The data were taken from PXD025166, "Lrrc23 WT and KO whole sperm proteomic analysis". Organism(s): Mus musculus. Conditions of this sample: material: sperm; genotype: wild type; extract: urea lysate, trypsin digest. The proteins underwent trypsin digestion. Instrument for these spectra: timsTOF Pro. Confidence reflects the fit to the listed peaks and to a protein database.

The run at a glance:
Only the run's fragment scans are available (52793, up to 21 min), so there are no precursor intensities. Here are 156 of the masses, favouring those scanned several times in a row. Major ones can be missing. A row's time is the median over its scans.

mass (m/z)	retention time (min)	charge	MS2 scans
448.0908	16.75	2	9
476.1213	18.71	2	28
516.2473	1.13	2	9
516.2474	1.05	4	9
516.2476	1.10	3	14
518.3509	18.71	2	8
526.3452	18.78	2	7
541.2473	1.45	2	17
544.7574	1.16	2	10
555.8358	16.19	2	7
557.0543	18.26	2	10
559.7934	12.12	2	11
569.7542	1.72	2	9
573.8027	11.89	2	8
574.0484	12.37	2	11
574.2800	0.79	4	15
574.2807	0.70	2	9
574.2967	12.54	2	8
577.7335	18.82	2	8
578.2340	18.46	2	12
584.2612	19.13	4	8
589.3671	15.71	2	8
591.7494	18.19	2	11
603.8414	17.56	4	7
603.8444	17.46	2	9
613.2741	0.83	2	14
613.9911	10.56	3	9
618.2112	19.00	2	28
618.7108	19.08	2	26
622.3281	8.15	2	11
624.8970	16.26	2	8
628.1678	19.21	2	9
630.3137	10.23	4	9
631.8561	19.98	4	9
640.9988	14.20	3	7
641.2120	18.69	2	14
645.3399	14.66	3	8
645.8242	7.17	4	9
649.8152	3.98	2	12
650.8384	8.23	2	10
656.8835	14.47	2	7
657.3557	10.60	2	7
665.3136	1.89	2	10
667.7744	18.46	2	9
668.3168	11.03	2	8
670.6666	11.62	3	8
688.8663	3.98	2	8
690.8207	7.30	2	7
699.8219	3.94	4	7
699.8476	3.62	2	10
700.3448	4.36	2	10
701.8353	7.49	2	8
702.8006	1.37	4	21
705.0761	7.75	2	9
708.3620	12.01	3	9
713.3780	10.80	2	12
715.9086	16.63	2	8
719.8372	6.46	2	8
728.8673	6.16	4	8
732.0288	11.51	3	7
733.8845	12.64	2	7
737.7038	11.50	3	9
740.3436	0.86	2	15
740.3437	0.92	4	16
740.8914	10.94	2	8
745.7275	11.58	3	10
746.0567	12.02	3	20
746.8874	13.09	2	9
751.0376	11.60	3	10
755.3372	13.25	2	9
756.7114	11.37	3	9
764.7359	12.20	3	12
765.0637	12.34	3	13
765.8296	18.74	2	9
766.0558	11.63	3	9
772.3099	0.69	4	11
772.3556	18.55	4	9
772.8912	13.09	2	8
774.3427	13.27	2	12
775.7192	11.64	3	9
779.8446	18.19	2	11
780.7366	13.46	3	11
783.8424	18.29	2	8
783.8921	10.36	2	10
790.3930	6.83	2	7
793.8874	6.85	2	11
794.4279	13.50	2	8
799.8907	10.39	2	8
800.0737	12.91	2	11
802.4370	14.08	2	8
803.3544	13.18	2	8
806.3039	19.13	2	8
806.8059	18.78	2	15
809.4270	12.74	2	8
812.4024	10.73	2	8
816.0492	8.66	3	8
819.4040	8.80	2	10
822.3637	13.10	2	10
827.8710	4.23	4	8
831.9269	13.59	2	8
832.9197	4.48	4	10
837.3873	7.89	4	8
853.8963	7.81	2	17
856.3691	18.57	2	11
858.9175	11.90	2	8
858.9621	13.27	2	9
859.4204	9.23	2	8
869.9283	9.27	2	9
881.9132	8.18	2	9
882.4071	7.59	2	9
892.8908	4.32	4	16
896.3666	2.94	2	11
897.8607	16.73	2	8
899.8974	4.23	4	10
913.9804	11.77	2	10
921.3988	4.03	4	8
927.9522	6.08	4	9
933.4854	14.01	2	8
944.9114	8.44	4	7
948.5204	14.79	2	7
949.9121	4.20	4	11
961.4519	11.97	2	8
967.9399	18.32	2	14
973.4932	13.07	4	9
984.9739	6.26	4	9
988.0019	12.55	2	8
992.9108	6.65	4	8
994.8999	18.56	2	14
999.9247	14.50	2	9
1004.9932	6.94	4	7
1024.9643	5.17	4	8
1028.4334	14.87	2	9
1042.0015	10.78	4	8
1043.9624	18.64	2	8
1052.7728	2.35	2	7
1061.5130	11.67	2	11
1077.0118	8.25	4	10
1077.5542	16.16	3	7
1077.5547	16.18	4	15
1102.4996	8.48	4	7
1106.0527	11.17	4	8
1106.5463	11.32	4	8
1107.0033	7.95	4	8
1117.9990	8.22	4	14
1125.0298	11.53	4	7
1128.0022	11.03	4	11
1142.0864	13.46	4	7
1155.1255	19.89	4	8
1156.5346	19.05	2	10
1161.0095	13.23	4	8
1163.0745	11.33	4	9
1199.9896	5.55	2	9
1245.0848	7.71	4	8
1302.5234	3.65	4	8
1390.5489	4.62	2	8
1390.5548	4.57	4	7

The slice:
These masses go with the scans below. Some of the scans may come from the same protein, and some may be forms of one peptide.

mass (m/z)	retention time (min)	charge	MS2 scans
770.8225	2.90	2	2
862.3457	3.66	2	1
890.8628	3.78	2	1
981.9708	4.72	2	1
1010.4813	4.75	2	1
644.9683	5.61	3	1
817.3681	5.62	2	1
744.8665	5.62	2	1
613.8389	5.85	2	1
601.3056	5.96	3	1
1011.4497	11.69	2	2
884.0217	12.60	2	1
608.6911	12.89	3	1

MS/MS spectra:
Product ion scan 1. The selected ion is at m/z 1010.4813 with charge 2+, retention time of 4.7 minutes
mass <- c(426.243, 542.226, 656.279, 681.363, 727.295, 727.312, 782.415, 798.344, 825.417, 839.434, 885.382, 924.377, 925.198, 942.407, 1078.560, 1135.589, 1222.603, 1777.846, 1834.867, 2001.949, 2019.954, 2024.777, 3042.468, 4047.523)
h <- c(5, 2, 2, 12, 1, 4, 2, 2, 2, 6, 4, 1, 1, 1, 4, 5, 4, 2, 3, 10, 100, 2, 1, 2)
Best match: [Carbamidomethyl]-AGGGAGGGGGAASGPAAGTPSAPGPR
Probability correct: 0.70
Could also be: anything else [0.30]
Labelled peaks: {"426.243": "y4", "542.226": "b8", "656.279": "b10", "681.363": "y7", "727.312": "b11", "782.415": "y8", "798.344": "b12", "825.417": "y21^2", "839.434": "y9", "885.382": "b13", "924.377": "b14-H2O", "942.407": "b14", "1078.560": "y12", "1135.589": "y13", "1222.603": "y14", "1777.846": "y23", "1834.867": "y24", "2019.954": "precursor"}

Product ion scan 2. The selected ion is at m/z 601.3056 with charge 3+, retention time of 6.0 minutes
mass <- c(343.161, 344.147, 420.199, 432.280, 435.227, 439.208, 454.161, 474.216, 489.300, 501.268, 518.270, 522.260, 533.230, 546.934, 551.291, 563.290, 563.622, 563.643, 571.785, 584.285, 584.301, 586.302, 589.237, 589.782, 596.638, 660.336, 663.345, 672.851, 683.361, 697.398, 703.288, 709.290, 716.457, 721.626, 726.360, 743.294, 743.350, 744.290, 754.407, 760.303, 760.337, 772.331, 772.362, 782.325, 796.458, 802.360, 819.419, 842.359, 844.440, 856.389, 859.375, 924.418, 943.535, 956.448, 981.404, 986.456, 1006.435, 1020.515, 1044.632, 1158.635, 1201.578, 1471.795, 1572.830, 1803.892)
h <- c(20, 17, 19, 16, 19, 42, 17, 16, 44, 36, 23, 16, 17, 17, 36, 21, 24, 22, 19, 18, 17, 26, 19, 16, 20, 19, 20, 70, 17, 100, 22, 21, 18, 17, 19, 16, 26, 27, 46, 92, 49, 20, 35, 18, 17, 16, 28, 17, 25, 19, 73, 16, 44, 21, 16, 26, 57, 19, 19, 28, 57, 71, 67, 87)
Best match: NDTKED[Carbamidomethyl]VFVHQTAIK
Probability correct: 0.20
Could also be: NDTKE[Carbamidomethyl]DVFVHQTAIK [0.15]; ND[Carbamidomethyl]TKEDVFVHQTAIK [0.15]; NDTK[Carbamidomethyl]EDVFVHQTAIK [0.15]; anything else [0.35]
Labelled peaks (top candidate): {"432.280": "y4", "474.216": "internal DTKE", "563.290": "y14^3", "563.622": "y14^3 13C", "663.345": "y11-H2O^2", "697.398": "y6", "743.294": "b6-NH3", "760.303": "b6", "796.458": "y7", "842.359": "b7-NH3", "844.440": "y14^2", "859.375": "b7", "943.535": "y8", "1006.435": "b8", "1471.795": "y12", "1572.830": "y13"}

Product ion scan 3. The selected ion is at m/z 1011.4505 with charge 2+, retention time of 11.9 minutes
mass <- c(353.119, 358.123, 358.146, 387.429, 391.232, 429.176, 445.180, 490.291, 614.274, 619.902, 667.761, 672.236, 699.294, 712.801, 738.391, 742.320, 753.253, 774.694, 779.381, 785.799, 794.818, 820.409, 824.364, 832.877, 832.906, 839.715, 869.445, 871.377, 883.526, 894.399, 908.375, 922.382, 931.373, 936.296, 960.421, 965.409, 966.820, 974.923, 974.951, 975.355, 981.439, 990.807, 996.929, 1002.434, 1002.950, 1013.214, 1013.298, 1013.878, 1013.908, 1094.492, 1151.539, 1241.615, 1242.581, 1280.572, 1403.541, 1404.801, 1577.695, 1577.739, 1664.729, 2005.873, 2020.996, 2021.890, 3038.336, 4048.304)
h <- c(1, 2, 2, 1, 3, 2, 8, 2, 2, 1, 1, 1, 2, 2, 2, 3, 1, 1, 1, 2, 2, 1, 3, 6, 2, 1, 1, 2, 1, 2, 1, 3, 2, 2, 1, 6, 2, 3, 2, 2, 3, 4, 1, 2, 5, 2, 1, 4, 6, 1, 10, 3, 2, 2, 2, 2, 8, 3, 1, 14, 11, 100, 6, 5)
Best match: [Carbamidomethyl]-WNSPAEEGLSDC[Carbamidomethyl]EVFPK
Probability correct: 0.75
Could also be: anything else [0.25]
Labelled peaks: {"358.146": "b2", "391.232": "y3", "445.180": "b3", "742.320": "b6", "779.381": "y6", "824.364": "y15-NH3^2", "832.877": "y15^2", "894.399": "y7", "981.439": "y8", "1002.434": "precursor-H2O^2", "1002.950": "precursor-NH3^2", "1151.539": "y10", "1280.572": "y11", "1403.541": "b12", "1577.695": "y14", "1664.729": "y15", "2021.890": "precursor"}

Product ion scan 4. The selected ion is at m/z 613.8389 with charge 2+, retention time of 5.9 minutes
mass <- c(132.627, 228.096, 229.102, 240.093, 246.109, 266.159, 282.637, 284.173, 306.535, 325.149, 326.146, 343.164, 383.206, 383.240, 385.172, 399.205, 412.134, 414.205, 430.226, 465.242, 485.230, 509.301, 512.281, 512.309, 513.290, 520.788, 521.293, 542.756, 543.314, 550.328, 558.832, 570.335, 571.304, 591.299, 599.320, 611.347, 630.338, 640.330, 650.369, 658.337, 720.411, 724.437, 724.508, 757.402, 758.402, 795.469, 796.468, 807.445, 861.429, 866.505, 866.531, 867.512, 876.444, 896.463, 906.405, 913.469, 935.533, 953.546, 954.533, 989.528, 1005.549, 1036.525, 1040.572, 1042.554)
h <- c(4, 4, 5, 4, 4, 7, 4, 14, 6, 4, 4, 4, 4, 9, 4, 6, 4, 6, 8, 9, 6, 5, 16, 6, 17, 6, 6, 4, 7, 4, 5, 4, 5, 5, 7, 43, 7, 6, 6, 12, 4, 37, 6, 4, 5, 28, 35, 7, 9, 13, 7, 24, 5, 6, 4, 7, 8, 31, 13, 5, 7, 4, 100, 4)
Best match: SVSSAALVEVHK
Probability correct: 0.99
Labelled peaks: {"228.096": "internal SSA-H2O", "246.109": "internal SSA", "266.159": "y2-H2O", "284.173": "y2", "343.164": "b4-H2O", "383.240": "y3", "414.205": "b5-H2O", "465.242": "internal VEVH", "485.230": "b6-H2O", "512.281": "y4", "520.788": "y10^2", "521.293": "y10^2 13C", "570.335": "y11^2", "611.347": "y5", "724.437": "y6", "795.469": "y7", "866.505": "y8", "935.533": "y9-H2O", "953.546": "y9", "1040.572": "y10"}

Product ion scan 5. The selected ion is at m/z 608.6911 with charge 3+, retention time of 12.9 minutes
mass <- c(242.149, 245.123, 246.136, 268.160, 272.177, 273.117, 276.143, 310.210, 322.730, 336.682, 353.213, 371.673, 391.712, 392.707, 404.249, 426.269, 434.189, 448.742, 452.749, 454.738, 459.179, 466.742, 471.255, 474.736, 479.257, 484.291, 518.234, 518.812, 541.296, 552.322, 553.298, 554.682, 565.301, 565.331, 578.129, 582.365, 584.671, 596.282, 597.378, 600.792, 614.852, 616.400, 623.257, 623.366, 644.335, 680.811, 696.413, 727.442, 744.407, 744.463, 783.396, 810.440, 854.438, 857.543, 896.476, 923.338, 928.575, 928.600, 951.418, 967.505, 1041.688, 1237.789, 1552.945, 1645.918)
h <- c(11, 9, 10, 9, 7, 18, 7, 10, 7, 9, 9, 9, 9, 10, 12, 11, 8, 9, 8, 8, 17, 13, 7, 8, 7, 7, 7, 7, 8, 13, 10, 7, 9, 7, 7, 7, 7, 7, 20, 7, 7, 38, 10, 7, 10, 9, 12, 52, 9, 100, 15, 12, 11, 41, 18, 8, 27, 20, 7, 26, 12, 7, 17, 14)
Best match: [Carbamidomethyl]-SQADKPVLAIQVLGTVK
Probability correct: 0.70
Could also be: anything else [0.30]
Labelled peaks: {"242.149": "internal IQ", "245.123": "a2", "273.117": "b2", "310.210": "internal PVL", "404.249": "y4", "426.269": "internal LAIQ", "448.742": "b8^2", "459.179": "b4", "616.400": "y6", "727.442": "y7-NH3", "744.463": "y7", "783.396": "b7", "857.543": "y8", "896.476": "b8", "928.575": "y9", "967.505": "b9", "1237.789": "y12"}

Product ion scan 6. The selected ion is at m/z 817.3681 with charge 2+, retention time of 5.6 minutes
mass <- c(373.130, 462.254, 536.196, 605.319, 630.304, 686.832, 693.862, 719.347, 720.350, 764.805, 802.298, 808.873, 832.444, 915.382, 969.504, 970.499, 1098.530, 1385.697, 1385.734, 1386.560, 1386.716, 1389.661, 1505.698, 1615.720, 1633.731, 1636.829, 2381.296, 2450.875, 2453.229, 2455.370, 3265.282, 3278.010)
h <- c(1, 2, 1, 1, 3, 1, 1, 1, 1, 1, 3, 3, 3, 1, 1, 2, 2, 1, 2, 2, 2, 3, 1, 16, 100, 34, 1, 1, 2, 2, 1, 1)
Best match: EDQYEHLDAADVTK
Probability correct: 0.90
Labelled peaks: {"373.130": "b3", "462.254": "y4", "536.196": "b4", "686.832": "y12-NH3^2", "719.347": "y7", "802.298": "b6", "808.873": "precursor-NH3^2", "832.444": "y8", "915.382": "b7", "969.504": "y9", "1098.530": "y10", "1386.560": "b12", "1389.661": "y12", "1633.731": "precursor"}

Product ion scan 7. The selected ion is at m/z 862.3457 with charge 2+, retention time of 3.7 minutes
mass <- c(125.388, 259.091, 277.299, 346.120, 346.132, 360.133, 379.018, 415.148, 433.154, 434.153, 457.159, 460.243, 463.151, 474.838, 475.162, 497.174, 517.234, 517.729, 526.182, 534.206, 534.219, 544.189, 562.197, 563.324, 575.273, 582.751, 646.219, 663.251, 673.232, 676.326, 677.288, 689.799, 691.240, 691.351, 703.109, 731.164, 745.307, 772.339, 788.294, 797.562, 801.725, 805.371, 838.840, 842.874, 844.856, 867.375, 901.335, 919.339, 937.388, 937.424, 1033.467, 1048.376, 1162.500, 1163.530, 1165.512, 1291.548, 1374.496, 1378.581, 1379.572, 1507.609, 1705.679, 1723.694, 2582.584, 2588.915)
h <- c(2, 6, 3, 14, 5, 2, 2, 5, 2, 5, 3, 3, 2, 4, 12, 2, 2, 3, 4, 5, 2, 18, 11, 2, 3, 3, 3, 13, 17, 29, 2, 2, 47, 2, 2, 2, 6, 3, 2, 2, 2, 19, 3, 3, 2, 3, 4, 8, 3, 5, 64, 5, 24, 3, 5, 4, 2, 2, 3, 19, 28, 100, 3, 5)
Best match: SEESEEPMETDQNAK
Probability correct: 0.99
Labelled peaks: {"259.091": "internal EE", "346.120": "b3", "415.148": "b4-H2O", "433.154": "b4", "460.243": "y4", "517.234": "y9^2", "534.206": "a5", "544.189": "b5-H2O", "562.197": "b5", "575.273": "y5", "663.251": "a6", "673.232": "b6-H2O", "676.326": "y6", "689.799": "y12^2", "691.240": "b6", "745.307": "y13-H2O^2", "788.294": "b7", "805.371": "y7", "901.335": "b8-H2O", "919.339": "b8", "1033.467": "y9", "1048.376": "b9", "1162.500": "y10", "1291.548": "y11", "1374.496": "b12-H2O", "1378.581": "y12", "1379.572": "y12 13C", "1507.609": "y13", "1723.694": "precursor"}

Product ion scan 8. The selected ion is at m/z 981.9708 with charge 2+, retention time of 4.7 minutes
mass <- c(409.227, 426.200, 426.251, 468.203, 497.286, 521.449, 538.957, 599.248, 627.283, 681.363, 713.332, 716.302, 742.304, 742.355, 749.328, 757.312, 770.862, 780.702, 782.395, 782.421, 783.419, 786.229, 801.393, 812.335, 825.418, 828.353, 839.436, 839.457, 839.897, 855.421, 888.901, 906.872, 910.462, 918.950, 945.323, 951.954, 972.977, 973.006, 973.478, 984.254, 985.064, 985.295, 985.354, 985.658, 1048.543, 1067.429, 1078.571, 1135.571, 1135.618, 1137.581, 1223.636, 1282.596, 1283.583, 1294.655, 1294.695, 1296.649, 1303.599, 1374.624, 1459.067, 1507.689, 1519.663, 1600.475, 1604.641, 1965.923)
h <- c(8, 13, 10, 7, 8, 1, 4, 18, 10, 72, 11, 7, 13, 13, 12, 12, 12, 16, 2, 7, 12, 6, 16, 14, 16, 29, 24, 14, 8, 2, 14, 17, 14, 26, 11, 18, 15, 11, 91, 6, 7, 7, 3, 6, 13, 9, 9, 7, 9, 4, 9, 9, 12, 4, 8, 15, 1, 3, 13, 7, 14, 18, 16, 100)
Best match: AGGGAGGGGGAASGPAAGTPSAPGPR
Probability correct: 0.90
Labelled peaks: {"409.227": "y4-NH3", "426.251": "y4", "497.286": "y5", "599.248": "b10", "681.363": "y7", "782.421": "y8", "825.418": "y21^2", "828.353": "b13", "839.436": "y9", "910.462": "y10", "972.977": "precursor-H2O^2", "973.478": "precursor-NH3^2", "1078.571": "y12", "1135.571": "y13", "1282.596": "b19", "1519.663": "b22-H2O"}

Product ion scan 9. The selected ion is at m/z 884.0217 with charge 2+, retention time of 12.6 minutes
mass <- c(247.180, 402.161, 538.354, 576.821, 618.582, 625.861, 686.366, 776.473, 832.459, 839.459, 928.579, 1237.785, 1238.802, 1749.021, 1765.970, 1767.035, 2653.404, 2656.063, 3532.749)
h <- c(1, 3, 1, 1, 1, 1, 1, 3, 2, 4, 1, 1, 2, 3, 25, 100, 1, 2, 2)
Best match: SQADKPVLAIQVLGTVK
Probability correct: 0.90
Labelled peaks: {"402.161": "b4", "625.861": "b12^2", "776.473": "y15^2", "839.459": "b8", "928.579": "y9", "1237.785": "y12", "1767.035": "precursor"}

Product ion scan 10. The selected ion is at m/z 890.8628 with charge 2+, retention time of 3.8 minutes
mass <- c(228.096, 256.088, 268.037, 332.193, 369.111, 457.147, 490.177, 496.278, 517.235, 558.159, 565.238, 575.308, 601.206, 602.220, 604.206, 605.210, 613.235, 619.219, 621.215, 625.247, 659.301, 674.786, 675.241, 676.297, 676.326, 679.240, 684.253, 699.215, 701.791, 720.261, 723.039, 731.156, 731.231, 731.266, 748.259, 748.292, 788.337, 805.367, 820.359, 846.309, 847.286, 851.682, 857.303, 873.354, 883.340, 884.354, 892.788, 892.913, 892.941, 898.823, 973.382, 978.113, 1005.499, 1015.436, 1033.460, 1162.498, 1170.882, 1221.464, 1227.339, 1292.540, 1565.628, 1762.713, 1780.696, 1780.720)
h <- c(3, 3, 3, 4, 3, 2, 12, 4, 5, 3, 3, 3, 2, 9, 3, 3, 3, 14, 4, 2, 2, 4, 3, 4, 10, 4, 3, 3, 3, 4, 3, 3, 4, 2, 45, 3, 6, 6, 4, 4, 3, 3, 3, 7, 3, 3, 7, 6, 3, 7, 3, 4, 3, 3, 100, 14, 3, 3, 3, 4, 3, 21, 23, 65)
Best match: [Carbamidomethyl]-SEESEEPMETDQNAK
Probability correct: 0.40
Could also be: anything else [0.60]
Labelled peaks: {"332.193": "y3", "490.177": "b4", "517.235": "y9^2", "601.206": "b5-H2O", "619.219": "b5", "659.301": "y6-NH3", "676.326": "y6", "748.259": "b6", "788.337": "y7-NH3", "805.367": "y7", "1033.460": "y9", "1162.498": "y10", "1780.720": "precursor"}

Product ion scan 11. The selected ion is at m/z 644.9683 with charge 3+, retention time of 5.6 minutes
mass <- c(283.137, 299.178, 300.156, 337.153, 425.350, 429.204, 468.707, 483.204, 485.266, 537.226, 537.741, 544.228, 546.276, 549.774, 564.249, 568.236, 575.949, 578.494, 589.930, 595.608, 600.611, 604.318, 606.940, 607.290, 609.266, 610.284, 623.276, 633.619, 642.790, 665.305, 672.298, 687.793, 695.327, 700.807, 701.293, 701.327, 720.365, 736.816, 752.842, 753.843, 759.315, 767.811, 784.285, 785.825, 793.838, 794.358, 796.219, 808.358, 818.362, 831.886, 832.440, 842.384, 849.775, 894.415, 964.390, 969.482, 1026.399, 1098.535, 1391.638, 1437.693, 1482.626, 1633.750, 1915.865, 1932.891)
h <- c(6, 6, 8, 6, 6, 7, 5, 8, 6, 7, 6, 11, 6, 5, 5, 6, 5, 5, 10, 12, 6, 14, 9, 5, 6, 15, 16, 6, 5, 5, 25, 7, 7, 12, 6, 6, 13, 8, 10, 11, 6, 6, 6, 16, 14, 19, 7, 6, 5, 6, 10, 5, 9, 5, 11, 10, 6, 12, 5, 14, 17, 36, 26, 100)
Against scan 6, the neutral mass is about 299.16 Da heavier. Shared peaks include scan 6's y8, y9 and y10. Moved by the same mass: that scan's b3 to 672.298 (b5 here).
Best match: [Carbamidomethyl]-NKEDQYEHLDAADVTK
Probability correct: 0.65
Could also be: NK[Carbamidomethyl]EDQYEHLDAADVTK [0.10]; anything else [0.25]
Labelled peaks (top candidate): {"283.137": "b2-NH3", "300.156": "internal LDA", "429.204": "b3", "544.228": "b4", "549.774": "y10^2", "604.318": "y6", "672.298": "b5", "695.327": "y12^2", "700.807": "b11^2", "752.842": "y13^2", "793.838": "b13^2", "808.358": "y14-H2O^2", "832.440": "y8", "964.390": "b7", "969.482": "y9", "1098.535": "y10", "1633.750": "y14", "1932.891": "precursor"}

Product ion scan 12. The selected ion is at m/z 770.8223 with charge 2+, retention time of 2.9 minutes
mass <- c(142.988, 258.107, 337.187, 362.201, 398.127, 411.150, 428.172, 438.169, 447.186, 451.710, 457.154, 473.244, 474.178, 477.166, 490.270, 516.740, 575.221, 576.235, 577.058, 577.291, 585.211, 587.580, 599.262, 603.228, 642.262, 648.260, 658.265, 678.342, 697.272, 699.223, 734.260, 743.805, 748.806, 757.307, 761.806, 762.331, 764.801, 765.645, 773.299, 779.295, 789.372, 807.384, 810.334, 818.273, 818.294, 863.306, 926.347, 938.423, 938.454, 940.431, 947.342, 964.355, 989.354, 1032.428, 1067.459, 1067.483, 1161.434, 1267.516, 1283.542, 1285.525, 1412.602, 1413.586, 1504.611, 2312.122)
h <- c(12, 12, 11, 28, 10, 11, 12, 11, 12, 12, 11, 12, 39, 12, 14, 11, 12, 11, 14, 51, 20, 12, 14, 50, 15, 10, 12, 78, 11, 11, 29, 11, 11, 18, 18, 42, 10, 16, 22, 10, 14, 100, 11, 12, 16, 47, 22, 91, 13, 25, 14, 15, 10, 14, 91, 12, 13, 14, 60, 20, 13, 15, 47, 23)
Best match: [Carbamidomethyl]-AESEEMETSQAGSK
Probability correct: 0.80
Could also be: AE[Carbamidomethyl]SEEMETSQAGSK [0.05]
Labelled peaks (top candidate): {"258.107": "b2", "362.201": "y4", "473.244": "y5-NH3", "474.178": "b4", "477.166": "internal SEEM", "490.270": "y5", "577.291": "y6", "585.211": "b5-H2O", "603.228": "b5", "642.262": "y12^2", "678.342": "y7", "734.260": "b6", "761.806": "precursor-H2O^2", "789.372": "y8-H2O", "807.384": "y8", "863.306": "b7", "938.423": "y9", "964.355": "b8", "1067.459": "y10", "1161.434": "b10-H2O", "1283.542": "y12", "1412.602": "y13"}

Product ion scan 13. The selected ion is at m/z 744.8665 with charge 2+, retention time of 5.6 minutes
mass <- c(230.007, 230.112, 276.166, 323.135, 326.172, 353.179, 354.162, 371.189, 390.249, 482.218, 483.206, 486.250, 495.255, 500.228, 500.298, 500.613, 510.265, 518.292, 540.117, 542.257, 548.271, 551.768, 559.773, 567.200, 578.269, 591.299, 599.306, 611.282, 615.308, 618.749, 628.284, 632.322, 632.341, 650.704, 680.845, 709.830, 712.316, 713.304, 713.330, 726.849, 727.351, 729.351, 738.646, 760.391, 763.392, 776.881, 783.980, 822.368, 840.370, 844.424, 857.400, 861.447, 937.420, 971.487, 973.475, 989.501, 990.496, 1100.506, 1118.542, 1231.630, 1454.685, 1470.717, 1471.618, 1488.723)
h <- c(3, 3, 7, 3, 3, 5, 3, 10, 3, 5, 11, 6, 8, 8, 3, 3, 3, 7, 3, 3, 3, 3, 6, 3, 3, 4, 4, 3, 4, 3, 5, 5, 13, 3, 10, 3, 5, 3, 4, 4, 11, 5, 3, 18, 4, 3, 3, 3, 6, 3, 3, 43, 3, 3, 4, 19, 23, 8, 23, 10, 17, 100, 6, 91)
Best match: QELEQTQNELTR
Probability correct: 0.99
Labelled peaks: {"230.112": "a2", "276.166": "y2", "353.179": "b3-H2O", "354.162": "b3-NH3", "371.189": "b3", "482.218": "b4-H2O", "483.206": "b4-NH3", "486.250": "y8-H2O^2", "495.255": "y8^2", "500.228": "b4", "518.292": "y4", "559.773": "y9^2", "615.308": "y5-NH3", "628.284": "b5", "632.341": "y5", "680.845": "y11^2", "712.316": "b6-NH3", "729.351": "b6", "760.391": "y6", "840.370": "b7-NH3", "844.424": "y7-NH3", "857.400": "b7", "861.447": "y7", "971.487": "y8-H2O", "989.501": "y8", "990.496": "y8 13C", "1100.506": "b9", "1118.542": "y9", "1231.630": "y10", "1488.723": "precursor"}

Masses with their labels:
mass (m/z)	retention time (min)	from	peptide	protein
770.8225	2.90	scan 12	[Carbamidomethyl]-AESEEMETSQAGSK (site uncertain)	Hspa4
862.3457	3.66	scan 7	SEESEEPMETDQNAK	Hspa4
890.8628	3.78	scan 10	[Carbamidomethyl]-SEESEEPMETDQNAK (only a guess)	Hspa4, if the peptide is right
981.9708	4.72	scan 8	AGGGAGGGGGAASGPAAGTPSAPGPR	Ybx2
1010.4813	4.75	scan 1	[Carbamidomethyl]-AGGGAGGGGGAASGPAAGTPSAPGPR (uncertain)	Ybx2, if the peptide is right
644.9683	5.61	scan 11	[Carbamidomethyl]-NKEDQYEHLDAADVTK (uncertain)	Hspa4, if the peptide is right
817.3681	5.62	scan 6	EDQYEHLDAADVTK	Hspa4
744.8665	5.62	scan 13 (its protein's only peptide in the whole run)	QELEQTQNELTR	Kif3b (rests on one peptide)
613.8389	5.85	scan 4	SVSSAALVEVHK	Hspa4
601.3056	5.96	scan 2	NDTKED[Carbamidomethyl]VFVHQTAIK (only a guess)	Ybx2 (or a close relative), if the peptide is right
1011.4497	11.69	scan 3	[Carbamidomethyl]-WNSPAEEGLSDC[Carbamidomethyl]EVFPK (uncertain)	Hspa4, if the peptide is right
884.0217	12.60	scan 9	SQADKPVLAIQVLGTVK	Ybx2
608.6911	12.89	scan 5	[Carbamidomethyl]-SQADKPVLAIQVLGTVK (uncertain)	Ybx2, if the peptide is right

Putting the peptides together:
- Scans 4, 6, 7 and 12: 4 peptides of Heat shock 70 kDa protein 4 (Hspa4, Q61316). These scans cover residues 491-517, 546-559 and 721-734 of its 841 residues. Scans 3, 10 and 11 may belong here too.
- Scans 8 and 9: 2 peptides of Y box protein 2 (Ybx2, B2RUF0). These scans cover residues 40-65 and 84-100 of its 359 residues. Scans 1, 2 and 5 may belong here too.